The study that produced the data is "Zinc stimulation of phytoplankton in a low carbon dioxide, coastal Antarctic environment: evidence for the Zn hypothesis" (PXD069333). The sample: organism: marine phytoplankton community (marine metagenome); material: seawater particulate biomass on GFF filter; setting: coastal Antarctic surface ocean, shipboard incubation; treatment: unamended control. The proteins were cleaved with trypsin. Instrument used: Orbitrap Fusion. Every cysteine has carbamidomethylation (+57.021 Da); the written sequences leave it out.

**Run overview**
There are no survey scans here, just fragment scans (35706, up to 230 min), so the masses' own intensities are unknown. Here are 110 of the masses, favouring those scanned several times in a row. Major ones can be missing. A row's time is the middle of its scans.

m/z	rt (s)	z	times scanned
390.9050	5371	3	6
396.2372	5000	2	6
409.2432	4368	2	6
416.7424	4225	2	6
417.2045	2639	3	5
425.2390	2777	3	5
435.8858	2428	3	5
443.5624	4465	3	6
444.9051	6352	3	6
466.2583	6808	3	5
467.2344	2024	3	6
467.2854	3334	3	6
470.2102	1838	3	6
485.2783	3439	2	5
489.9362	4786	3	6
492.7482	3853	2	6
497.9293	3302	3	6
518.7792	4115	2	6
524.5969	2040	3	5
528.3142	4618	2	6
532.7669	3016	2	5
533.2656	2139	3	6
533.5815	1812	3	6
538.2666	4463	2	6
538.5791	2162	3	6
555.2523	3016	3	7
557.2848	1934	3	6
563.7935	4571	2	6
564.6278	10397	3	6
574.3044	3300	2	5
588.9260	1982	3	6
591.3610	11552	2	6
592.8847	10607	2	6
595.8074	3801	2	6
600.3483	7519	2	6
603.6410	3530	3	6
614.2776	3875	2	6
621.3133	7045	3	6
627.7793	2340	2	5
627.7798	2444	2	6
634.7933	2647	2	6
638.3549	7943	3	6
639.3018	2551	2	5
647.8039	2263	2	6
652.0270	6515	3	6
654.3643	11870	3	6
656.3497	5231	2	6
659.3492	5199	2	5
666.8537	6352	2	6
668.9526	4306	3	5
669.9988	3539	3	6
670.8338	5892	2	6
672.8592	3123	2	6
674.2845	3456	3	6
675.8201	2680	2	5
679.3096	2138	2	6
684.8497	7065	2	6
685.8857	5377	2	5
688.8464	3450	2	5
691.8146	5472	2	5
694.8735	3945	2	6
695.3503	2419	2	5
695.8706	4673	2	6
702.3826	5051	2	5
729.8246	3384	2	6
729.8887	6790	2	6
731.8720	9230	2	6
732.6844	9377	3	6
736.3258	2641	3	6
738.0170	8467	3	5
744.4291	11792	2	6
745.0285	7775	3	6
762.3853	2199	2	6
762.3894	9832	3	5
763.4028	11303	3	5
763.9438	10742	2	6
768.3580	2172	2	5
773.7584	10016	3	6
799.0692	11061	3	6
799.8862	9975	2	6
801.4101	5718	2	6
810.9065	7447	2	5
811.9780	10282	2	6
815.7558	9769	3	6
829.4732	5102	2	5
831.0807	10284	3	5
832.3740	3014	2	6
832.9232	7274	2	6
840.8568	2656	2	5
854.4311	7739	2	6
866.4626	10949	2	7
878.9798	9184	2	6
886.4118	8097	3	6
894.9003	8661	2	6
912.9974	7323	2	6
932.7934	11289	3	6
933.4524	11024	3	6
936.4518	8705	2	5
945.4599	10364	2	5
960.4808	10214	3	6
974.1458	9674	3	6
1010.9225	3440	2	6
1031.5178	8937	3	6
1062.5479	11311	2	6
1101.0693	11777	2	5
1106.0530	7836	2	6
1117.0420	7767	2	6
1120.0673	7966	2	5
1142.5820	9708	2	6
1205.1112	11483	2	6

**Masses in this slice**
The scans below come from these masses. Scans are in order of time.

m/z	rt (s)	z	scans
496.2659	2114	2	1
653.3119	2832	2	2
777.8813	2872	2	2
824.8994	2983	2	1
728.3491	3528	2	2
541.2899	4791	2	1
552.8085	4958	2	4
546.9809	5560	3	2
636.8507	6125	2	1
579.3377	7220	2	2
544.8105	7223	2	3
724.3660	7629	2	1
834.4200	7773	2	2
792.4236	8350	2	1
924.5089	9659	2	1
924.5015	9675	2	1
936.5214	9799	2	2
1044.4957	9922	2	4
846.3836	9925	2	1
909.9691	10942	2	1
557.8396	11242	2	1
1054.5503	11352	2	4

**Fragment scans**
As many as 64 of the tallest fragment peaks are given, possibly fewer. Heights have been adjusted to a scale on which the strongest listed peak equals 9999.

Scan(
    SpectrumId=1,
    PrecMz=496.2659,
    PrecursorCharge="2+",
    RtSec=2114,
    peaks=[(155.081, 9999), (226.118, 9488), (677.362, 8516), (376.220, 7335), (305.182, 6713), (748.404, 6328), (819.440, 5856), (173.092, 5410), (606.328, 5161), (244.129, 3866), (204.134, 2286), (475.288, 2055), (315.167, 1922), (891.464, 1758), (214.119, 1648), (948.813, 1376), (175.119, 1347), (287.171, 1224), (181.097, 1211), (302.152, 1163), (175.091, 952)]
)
Labelled peaks:
155.081: b2-H2O
226.118: b3-H2O
677.362: y7
376.220: y4
305.182: y3
748.404: y8
819.440: y9
173.092: b2
606.328: y6
244.129: b3
204.134: y2
475.288: y5
315.167: b4
214.119: internal AAA
287.171: y3-H2O
302.152: internal AMV
Leading candidate: ATAAAMVATGK
Confidence: 99%

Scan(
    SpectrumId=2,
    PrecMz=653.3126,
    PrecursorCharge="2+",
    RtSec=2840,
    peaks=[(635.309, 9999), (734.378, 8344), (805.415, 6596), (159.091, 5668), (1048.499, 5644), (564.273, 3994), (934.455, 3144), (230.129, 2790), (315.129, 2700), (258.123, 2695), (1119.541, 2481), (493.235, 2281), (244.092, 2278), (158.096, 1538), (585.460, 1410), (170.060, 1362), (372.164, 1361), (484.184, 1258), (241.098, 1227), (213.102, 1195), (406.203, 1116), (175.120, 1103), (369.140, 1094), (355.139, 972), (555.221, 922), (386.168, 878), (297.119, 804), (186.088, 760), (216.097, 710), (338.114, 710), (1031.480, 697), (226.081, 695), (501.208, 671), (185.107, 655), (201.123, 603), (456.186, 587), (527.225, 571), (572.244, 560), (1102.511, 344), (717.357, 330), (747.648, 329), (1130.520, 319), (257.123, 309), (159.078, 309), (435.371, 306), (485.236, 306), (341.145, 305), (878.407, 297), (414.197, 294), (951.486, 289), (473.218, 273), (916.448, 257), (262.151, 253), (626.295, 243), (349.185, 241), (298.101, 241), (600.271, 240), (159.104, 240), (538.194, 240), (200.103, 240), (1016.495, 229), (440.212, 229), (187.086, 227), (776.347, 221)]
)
Labelled peaks:
635.309: y7
734.378: y8
805.415: y9
159.091: immonium W
1048.499: y11
564.273: y6
934.455: y10
230.129: a2
315.129: internal ANE
258.123: b2
1119.541: y12
493.235: y5
244.092: internal NE
372.164: b3
484.184: b4-NH3
406.203: y4
175.120: y1
355.139: b3-NH3
555.221: b5-NH3
386.168: internal ANEA
297.119: internal ANE-H2O
186.088: internal AN
216.097: internal ASG
1031.480: y11-NH3
226.081: internal NE-H2O
501.208: b4
572.244: b5
1102.511: y12-NH3
717.357: y8-NH3
159.078: internal AS
414.197: internal NEAV
916.448: y10-H2O
262.151: y2
349.185: y3
Leading candidate: WANEAVAASGSSR
Confidence: 99%

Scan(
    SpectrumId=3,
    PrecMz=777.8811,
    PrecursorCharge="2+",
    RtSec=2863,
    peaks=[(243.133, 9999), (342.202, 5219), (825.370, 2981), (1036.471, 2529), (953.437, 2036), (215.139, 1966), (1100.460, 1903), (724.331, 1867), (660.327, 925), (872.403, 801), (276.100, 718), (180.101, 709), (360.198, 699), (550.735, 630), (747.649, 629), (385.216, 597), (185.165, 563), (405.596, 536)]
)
Labelled peaks:
243.133: b2
342.202: b3
825.370: y7
1036.471: y9-CH4SO
953.437: y8
215.139: a2
1100.460: y9
724.331: y6
660.327: y6-CH4SO
276.100: internal M[+15.9949]Q
550.735: y9 2+
385.216: y3-H2O
Leading candidate: LEVIM[+15.9949]QTSSM[+15.9949]QQK
Confidence: 99%

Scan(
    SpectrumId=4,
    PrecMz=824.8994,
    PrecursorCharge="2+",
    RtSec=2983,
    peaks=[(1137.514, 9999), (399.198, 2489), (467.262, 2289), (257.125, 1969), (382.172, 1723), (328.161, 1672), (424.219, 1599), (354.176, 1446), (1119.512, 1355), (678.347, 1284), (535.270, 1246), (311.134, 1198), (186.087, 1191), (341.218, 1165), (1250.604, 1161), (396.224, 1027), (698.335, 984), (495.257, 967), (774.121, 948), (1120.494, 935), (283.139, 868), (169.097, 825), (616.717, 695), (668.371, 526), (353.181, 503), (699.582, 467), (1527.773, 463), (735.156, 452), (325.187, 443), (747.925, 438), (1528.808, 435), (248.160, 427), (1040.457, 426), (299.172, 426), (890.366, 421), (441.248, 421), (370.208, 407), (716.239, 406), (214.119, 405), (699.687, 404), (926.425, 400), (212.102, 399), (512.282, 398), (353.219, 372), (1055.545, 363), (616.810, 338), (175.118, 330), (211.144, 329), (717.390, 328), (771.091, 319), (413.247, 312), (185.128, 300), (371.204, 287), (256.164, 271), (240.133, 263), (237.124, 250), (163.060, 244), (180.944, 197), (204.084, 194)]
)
Labelled peaks:
1137.514: y10
399.198: b5
257.125: internal AAN
382.172: b5-NH3
328.161: b4
1119.512: y10-H2O
535.270: y5
311.134: b4-NH3
186.087: internal AN
1250.604: y11
396.224: internal NALP
698.335: y6
495.257: b6-NH3
1120.494: y10-NH3
325.187: internal LPN
248.160: y2
1040.457: y9
299.172: internal NAL
370.208: internal ANAL
214.119: b3
926.425: y8
212.102: internal PN
512.282: b6
211.144: internal LP
185.128: internal AL
371.204: a5
Leading candidate: AAANALPNNNYGTETK
Confidence: 99%

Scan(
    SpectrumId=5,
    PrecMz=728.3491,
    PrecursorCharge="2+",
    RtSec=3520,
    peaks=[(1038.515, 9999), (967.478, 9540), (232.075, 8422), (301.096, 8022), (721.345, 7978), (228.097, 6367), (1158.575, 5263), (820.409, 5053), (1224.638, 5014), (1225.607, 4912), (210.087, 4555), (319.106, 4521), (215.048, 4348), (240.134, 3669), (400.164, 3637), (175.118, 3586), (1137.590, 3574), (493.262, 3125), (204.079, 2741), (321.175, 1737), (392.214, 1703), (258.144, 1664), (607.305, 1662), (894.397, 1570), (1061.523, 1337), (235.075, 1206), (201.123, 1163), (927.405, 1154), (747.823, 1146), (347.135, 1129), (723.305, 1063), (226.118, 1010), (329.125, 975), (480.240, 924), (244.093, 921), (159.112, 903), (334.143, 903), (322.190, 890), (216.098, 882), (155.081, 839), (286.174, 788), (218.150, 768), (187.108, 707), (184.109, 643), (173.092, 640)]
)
Labelled peaks:
1038.515: y10
967.478: y9
232.075: b2
301.096: b3-H2O
721.345: y7
820.409: y8
1224.638: y12
319.106: b3
240.134: internal SVA-H2O
400.164: b4-H2O
1137.590: y11
493.262: y5
204.079: a2
321.175: y3
392.214: y4
258.144: internal SVA
607.305: y6
347.135: internal CSV
329.125: internal CSV-H2O
159.112: internal SV-CO
216.098: internal NT
155.081: internal TA-H2O
187.108: internal SV
173.092: internal TA
Leading candidate: ACSVAFVNNTASSK
Confidence: 99%

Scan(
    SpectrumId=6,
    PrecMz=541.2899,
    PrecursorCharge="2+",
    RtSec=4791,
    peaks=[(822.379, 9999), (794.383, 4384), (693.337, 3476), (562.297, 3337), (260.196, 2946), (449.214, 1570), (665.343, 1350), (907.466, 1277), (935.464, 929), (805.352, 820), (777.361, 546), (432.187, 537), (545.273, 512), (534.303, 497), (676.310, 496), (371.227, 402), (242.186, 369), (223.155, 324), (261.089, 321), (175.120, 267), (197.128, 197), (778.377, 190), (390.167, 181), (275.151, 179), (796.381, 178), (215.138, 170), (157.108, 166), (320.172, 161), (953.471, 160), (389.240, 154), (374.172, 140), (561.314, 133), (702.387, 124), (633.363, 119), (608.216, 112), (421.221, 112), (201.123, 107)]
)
Labelled peaks:
822.379: b6
794.383: a6
693.337: b5
562.297: b4
260.196: y2
449.214: b3
665.343: a5
907.466: y7-H2O
935.464: b7
805.352: b6-NH3
432.187: b3-NH3
545.273: b4-NH3
534.303: a4
676.310: b5-NH3
371.227: y3-H2O
242.186: y2-H2O
261.089: internal ME
320.172: b2
389.240: y3
374.172: internal EIM
633.363: y5
421.221: a3
Leading candidate: RYEIMEIK
Confidence: 99%

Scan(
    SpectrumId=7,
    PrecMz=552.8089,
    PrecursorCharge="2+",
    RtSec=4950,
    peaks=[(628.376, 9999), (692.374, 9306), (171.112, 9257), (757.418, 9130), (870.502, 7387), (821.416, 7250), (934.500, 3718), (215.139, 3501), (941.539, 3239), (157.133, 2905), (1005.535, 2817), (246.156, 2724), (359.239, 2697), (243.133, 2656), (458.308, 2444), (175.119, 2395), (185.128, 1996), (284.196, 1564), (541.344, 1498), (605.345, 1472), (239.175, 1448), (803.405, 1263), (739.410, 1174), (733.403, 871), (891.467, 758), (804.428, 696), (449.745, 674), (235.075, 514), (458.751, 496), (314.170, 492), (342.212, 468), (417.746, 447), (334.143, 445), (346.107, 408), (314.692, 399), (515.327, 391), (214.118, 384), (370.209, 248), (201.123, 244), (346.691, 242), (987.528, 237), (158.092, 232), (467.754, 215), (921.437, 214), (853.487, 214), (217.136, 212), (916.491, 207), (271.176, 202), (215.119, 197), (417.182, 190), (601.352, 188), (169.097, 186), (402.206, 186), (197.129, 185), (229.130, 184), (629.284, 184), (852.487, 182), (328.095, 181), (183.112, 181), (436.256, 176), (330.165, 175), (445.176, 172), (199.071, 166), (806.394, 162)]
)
Labelled peaks:
628.376: y6-CH4SO
692.374: y6
171.112: b2
757.418: y7-CH4SO
870.502: y8-CH4SO
821.416: y7
934.500: y8
215.139: internal LE-CO
941.539: y9-CH4SO
157.133: internal AL-CO
1005.535: y9
246.156: y2
359.239: y3
243.133: internal LE
458.308: y4
175.119: y1
185.128: internal AL
284.196: b3
541.344: y5-CH4SO
605.345: y5
803.405: y7-H2O
235.075: internal SM[+15.9949]
458.751: y8-H2O 2+
314.170: internal ALE
342.212: y3-NH3
334.143: internal SM[+15.9949]V
314.692: y6-CH4SO 2+
346.691: y6 2+
987.528: y9-H2O
158.092: y1-NH3
467.754: y8 2+
916.491: y8-H2O
402.206: y7-H2O 2+
229.130: y2-NH3
330.165: internal LES
Leading candidate: VALESM[+15.9949]VLAR
Confidence: 99%

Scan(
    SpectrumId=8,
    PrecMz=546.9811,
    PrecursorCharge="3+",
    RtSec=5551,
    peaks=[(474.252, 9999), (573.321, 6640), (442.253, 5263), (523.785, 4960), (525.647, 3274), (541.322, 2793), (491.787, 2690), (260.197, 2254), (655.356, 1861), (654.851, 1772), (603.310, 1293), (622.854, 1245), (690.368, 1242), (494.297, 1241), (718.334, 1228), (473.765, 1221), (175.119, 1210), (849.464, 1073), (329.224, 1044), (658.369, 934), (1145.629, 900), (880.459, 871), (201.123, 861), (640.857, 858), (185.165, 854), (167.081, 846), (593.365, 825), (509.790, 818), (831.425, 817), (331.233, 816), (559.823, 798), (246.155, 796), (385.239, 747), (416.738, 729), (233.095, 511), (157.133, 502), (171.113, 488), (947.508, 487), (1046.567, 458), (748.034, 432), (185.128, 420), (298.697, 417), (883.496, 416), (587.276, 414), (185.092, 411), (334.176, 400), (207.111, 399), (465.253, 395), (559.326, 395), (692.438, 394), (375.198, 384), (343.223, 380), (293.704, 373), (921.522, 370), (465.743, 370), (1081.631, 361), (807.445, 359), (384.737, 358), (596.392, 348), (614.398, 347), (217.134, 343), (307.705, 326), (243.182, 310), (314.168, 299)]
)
Labelled peaks:
474.252: b8 2+
573.321: b10 2+
523.785: b9 2+
525.647: precursor-CH4SO 3+
260.197: y2
655.356: b11 2+ iso1
654.851: b11 2+
690.368: b12 2+
494.297: y4
1145.629: b10
201.123: internal TV
593.365: y5
331.233: y3
416.738: b7 2+
157.133: internal AL-CO
1046.567: b9
185.128: internal AL
883.496: b8-CH4SO
334.176: internal VYA
692.438: y6
343.223: b6 2+
465.743: b8-NH3 2+
1081.631: b10-CH4SO
314.168: internal DVV
Leading candidate: RKTVTVM[+15.9949]DVVYALK
Confidence: 99%

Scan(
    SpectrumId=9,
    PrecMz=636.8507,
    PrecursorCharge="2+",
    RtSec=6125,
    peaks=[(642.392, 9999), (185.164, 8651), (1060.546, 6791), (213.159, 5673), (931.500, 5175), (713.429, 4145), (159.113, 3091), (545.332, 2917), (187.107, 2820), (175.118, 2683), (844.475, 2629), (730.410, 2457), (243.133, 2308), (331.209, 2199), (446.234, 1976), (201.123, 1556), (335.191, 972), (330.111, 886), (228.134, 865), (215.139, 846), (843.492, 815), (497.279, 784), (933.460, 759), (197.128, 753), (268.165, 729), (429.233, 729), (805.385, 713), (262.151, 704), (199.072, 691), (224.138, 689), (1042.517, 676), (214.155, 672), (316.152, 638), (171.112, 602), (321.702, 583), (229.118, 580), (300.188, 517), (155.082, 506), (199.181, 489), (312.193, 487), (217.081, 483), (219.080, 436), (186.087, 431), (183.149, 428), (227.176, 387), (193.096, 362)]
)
Labelled peaks:
642.392: y6
185.164: a2
1060.546: y10
213.159: b2
931.500: y9
713.429: y7
545.332: y5
175.118: y1
844.475: y8
201.123: internal IS
268.165: internal PGI
429.233: b4
262.151: y2
199.072: internal ES-H2O
316.152: internal VES
171.112: internal GI
321.702: y6 2+
229.118: internal VE
155.082: internal PG
199.181: internal II-CO
217.081: internal ES
219.080: internal SM
227.176: internal II
Leading candidate: LVESMAPGIISR
Confidence: 99%

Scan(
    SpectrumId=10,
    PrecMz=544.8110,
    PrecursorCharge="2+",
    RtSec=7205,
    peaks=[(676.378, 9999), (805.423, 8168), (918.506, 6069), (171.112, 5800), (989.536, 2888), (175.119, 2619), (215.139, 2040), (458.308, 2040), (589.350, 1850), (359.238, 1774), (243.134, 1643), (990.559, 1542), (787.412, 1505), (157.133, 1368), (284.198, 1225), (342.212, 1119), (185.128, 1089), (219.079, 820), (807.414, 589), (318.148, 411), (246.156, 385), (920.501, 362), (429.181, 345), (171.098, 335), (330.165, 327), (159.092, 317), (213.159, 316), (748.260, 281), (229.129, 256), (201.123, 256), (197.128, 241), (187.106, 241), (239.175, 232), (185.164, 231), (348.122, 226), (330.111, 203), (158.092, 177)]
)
Relative to scan 7, the neutral mass is about 16.00 Da lighter. The peaks in common include that scan's b2, b3, y1, y2, y3 and y4. Moved by the same mass: that scan's y5 to 589.350, y6 to 676.378, y7 to 805.423, y8 to 918.506, y9 to 989.536.
Labelled peaks:
676.378: y6
805.423: y7
918.506: y8
171.112: b2
989.536: y9
175.119: y1
215.139: internal LE-CO
458.308: y4
589.350: y5
359.238: y3
243.134: internal LE
787.412: y7-H2O
157.133: internal AL-CO
284.198: b3
342.212: y3-NH3
185.128: internal AL
219.079: internal SM
318.148: internal SMV
246.156: y2
330.165: internal LES
213.159: internal VL
229.129: y2-NH3
185.164: internal VL-CO
348.122: internal ESM
330.111: internal ESM-H2O
158.092: y1-NH3
Leading candidate: VALESMVLAR
Confidence: 99%

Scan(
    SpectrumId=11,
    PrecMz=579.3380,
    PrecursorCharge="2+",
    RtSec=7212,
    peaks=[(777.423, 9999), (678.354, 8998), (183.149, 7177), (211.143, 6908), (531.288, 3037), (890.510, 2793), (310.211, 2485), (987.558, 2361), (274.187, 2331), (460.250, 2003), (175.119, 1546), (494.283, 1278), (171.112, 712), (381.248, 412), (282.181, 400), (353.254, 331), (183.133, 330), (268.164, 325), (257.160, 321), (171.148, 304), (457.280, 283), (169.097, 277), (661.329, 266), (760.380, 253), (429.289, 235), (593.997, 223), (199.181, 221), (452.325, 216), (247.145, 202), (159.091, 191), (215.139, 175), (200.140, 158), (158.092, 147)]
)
Labelled peaks:
777.423: y7
678.354: y6
183.149: internal PL-CO
211.143: internal PL
531.288: y5
890.510: y8
310.211: internal PLV
987.558: y9
274.187: y2
460.250: y4
175.119: y1
494.283: y9 2+
171.112: b2
381.248: b4
282.181: internal APL
353.254: a4
268.164: b3
257.160: y2-NH3
457.280: internal PLVF
169.097: internal AP
661.329: y6-NH3
247.145: internal VF
158.092: y1-NH3
Leading candidate: VAPLVFAGEVR
Confidence: 99%

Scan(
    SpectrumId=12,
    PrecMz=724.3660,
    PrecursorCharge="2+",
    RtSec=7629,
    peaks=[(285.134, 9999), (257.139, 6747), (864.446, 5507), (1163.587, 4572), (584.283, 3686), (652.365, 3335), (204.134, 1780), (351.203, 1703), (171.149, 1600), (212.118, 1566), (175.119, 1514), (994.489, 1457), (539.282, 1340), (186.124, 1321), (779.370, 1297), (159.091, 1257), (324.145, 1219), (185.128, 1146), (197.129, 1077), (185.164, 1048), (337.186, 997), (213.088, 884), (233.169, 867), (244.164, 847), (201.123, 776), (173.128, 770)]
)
Labelled peaks:
285.134: b2
257.139: a2
864.446: y8
1163.587: y11
584.283: b5
652.365: y6
204.134: y2
351.203: y3
539.282: y5
186.124: y2-H2O
324.145: b3-H2O
213.088: internal PD
201.123: internal LS
173.128: internal LS-CO
Leading candidate: HFGIEPDLSTFGK
Confidence: 99%

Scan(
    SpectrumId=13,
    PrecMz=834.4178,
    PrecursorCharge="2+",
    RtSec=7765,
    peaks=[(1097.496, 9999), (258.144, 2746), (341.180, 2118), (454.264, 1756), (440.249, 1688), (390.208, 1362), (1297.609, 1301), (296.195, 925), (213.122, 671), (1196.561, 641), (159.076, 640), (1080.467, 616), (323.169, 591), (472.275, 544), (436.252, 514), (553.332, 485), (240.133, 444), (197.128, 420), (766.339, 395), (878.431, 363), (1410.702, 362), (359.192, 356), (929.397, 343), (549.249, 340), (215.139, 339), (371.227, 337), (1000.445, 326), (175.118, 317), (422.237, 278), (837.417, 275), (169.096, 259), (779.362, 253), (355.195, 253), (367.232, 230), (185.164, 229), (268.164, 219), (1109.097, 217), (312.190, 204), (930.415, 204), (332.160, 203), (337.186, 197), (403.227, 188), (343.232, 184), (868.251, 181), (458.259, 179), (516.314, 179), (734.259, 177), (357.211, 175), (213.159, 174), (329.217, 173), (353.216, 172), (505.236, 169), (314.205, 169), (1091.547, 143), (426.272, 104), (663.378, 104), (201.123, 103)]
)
Labelled peaks:
1097.496: y9
258.144: b3
454.264: b5-H2O
390.208: y3
1297.609: y11
296.195: internal VIT-H2O
1196.561: y10
159.076: b2
1080.467: y9-NH3
472.275: b5
553.332: b6-H2O
240.133: b3-H2O
197.128: internal VP
766.339: y6
1410.702: y12
549.249: y9 2+
215.139: internal IT
371.227: b4
1000.445: y8
175.118: y1
169.096: internal PA
185.164: internal VI-CO
268.164: internal VPA
332.160: internal PAY
343.232: a4
213.159: internal VI
353.216: b4-H2O
505.236: y4
314.205: internal VIT
201.123: internal TV
Leading candidate: SAVITVPAYFNDSQR
Confidence: 90%

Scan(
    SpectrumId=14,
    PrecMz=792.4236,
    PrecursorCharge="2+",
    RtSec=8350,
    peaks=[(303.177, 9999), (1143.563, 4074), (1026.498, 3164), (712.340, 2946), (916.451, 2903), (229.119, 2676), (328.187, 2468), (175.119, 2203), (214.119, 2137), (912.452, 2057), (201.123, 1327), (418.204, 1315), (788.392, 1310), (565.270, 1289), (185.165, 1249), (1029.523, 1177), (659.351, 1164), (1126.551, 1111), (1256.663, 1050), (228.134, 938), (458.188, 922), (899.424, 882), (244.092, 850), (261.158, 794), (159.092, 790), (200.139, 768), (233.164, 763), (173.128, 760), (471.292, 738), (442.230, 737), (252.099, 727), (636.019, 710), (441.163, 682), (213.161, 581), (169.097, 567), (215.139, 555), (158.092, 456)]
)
Labelled peaks:
303.177: y2
1143.563: y9
916.451: y7
229.119: b2
328.187: b3
175.119: y1
201.123: a2
418.204: y3
788.392: y6
185.165: internal VI-CO
1029.523: y8
659.351: y5
1126.551: y9-NH3
1256.663: y10
228.134: internal IN
899.424: y7-NH3
244.092: internal DQ
200.139: internal IN-CO
442.230: internal DVIN
213.161: internal VI
158.092: y1-NH3
Leading candidate: LDVINLQEQLDQR
Confidence: 99%

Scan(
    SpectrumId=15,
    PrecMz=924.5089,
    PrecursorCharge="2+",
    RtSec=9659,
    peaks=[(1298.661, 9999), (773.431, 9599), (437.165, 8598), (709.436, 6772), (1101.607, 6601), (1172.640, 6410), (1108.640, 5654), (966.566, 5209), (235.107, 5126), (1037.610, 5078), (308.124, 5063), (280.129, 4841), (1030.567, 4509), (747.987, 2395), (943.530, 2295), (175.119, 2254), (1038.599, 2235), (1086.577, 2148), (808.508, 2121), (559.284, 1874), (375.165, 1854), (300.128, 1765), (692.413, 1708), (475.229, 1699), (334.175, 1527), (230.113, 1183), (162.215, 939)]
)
Labelled peaks:
773.431: y7
709.436: y7-CH4SO
1101.607: y11
1108.640: y12-CH4SO
966.566: y10-CH4SO
235.107: b2
1037.610: y11-CH4SO
1030.567: y10
943.530: y9
175.119: y1
475.229: y4-NH3
334.175: b3
230.113: internal ASA
Leading candidate: YAVASALAASAVPALVM[+15.9949]AR
Confidence: 90%

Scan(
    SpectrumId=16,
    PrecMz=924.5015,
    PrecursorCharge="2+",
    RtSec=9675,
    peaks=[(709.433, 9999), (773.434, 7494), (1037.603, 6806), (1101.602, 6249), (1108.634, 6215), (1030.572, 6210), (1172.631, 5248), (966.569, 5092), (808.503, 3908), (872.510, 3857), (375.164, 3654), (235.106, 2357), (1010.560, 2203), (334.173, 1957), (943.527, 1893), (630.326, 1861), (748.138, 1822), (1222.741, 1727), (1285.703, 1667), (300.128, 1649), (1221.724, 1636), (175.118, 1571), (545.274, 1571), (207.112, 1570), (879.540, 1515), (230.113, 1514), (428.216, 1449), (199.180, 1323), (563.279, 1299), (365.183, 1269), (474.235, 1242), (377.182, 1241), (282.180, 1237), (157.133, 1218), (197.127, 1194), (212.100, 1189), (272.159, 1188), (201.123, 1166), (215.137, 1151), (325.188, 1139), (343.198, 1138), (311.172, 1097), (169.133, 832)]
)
The same precursor as scan 15 and at about the same time. Shared peaks include that scan's b2, b3, y1, y7, y9, y10 and y11.
Labelled peaks:
709.433: y7-CH4SO
773.434: y7
1037.603: y11-CH4SO
1101.602: y11
1030.572: y10
1172.631: b13
966.569: y10-CH4SO
808.503: y8-CH4SO
872.510: y8
235.106: b2
334.173: b3
943.527: y9
1285.703: y13
1221.724: y13-CH4SO
175.118: y1
545.274: b6-H2O
207.112: a2
879.540: y9-CH4SO
230.113: internal ASA
563.279: b6
474.235: b5-H2O
282.180: internal PAL
212.100: internal ASA-H2O
272.159: internal SAL
343.198: internal ASAL
Leading candidate: YAVASALAASAVPALVM[+15.9949]AR
Confidence: 90%

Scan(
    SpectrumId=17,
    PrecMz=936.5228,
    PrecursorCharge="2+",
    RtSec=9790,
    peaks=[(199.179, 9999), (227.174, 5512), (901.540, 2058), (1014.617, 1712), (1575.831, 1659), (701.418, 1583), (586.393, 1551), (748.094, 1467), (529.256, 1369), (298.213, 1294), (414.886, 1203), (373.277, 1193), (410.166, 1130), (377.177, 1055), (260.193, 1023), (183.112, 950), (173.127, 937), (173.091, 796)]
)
Labelled peaks:
199.179: a2
227.174: b2
901.540: y8
1014.617: y9
701.418: y6
586.393: y5
298.213: b3
373.277: y3
260.193: y2
173.091: internal AT
Leading candidate: LIATGSEDALSIDNVILK
Confidence: 90%

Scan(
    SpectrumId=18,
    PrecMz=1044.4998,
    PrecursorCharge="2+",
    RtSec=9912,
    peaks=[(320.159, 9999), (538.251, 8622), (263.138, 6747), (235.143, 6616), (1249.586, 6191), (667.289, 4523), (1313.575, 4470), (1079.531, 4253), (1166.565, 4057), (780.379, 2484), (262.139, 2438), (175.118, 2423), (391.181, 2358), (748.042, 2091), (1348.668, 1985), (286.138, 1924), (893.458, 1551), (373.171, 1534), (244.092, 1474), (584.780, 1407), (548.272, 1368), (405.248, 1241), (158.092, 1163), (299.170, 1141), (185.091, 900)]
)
Labelled peaks:
320.159: b3
538.251: y4
263.138: b2
235.143: a2
1249.586: y11-CH4SO
667.289: y5
1313.575: y11
1079.531: y9
1166.565: y10
780.379: y6
262.139: y2
391.181: y3
286.138: internal GLD
893.458: y7
373.171: y3-H2O
244.092: internal DQ
548.272: b5
Leading candidate: VYGLDQVM[+15.9949]SGELLEFEDK
Confidence: 99%

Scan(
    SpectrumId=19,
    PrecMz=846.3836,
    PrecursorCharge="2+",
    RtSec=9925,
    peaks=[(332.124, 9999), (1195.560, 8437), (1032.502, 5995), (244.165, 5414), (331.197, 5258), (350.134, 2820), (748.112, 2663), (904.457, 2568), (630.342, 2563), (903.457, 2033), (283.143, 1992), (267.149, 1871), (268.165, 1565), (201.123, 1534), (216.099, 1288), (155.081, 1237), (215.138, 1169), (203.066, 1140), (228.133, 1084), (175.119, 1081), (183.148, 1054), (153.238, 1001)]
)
Labelled peaks:
332.124: b3-H2O
1195.560: y10
1032.502: y9
244.165: y2
331.197: y3
350.134: b3
630.342: y6
903.457: y8
203.066: b2
Leading candidate: DSFFYECLDIASPK
Confidence: 99%

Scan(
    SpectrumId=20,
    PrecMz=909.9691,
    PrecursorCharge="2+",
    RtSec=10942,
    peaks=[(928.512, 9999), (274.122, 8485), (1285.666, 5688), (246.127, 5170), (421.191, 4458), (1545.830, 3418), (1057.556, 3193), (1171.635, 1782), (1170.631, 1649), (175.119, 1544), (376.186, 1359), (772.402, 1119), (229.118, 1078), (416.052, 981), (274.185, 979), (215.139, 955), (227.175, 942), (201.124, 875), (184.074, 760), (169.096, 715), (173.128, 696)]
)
Labelled peaks: no ion series assigned
Leading candidate: unidentified

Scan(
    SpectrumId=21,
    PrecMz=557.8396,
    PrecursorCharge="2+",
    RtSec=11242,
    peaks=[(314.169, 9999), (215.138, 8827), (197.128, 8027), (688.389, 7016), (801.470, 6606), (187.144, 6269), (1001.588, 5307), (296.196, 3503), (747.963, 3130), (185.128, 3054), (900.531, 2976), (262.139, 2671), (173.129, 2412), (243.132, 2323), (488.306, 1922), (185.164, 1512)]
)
Labelled peaks: no ion series assigned
Leading candidate: none found

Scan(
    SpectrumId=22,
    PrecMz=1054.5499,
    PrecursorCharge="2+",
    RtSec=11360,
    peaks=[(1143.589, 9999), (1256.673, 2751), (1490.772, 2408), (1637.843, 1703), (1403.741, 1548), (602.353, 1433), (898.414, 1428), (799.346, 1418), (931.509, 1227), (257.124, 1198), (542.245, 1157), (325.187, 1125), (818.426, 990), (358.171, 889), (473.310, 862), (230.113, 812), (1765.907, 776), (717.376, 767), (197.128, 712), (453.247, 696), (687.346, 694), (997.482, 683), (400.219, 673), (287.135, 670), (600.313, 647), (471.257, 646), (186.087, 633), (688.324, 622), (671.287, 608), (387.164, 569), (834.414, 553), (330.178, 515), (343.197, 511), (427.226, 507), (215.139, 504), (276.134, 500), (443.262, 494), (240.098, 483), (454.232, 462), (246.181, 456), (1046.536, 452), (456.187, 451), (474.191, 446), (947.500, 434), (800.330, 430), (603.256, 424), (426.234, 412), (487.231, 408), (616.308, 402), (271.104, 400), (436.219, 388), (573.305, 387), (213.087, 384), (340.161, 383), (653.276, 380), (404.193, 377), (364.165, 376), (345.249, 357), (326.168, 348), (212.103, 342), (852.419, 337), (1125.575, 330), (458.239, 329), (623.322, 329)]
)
Labelled peaks:
1143.589: y10
1256.673: y11
1490.772: y13
1637.843: y14
1403.741: y12
602.353: y5
931.509: y8
257.124: internal QGA
542.245: internal PDLTD
325.187: b3-H2O
818.426: y7
358.171: internal TQGA
473.310: y4
230.113: internal TQ
1765.907: y16
717.376: y6
197.128: b2-H2O
453.247: b5-H2O
687.346: b7-H2O
400.219: b4
287.135: internal TQG
600.313: b6-H2O
471.257: b5
186.087: internal QG
688.324: b7-NH3
671.287: internal PDLTDE
834.414: b8-H2O
343.197: b3
215.139: b2
276.134: internal GAF
443.262: a5
454.232: b5-NH3
246.181: y2
1046.536: y9
213.087: internal PD
404.193: internal QGAF
345.249: y3
326.168: b3-NH3
212.103: internal TQ-H2O
852.419: b8
1125.575: y10-H2O
Leading candidate: LTQGAFSFLPDLTDEQVVK
Confidence: 75%
Close rivals: something unlisted 25%

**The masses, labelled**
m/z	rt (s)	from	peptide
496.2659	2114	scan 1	ATAAAMVATGK
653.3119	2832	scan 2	WANEAVAASGSSR
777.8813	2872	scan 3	LEVIM[+15.9949]QTSSM[+15.9949]QQK
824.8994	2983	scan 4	AAANALPNNNYGTETK
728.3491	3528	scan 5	ACSVAFVNNTASSK
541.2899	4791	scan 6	RYEIMEIK
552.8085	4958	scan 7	VALESM[+15.9949]VLAR
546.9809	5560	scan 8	RKTVTVM[+15.9949]DVVYALK
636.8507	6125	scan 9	LVESMAPGIISR
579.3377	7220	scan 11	VAPLVFAGEVR
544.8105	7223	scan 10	VALESMVLAR
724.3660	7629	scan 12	HFGIEPDLSTFGK
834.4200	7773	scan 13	SAVITVPAYFNDSQR
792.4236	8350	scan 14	LDVINLQEQLDQR
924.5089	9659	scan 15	YAVASALAASAVPALVM[+15.9949]AR
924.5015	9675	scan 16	YAVASALAASAVPALVM[+15.9949]AR
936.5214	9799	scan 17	LIATGSEDALSIDNVILK
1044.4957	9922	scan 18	VYGLDQVM[+15.9949]SGELLEFEDK
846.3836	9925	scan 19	DSFFYECLDIASPK
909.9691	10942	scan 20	unassigned
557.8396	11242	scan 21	unassigned
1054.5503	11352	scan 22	LTQGAFSFLPDLTDEQVVK (uncertain)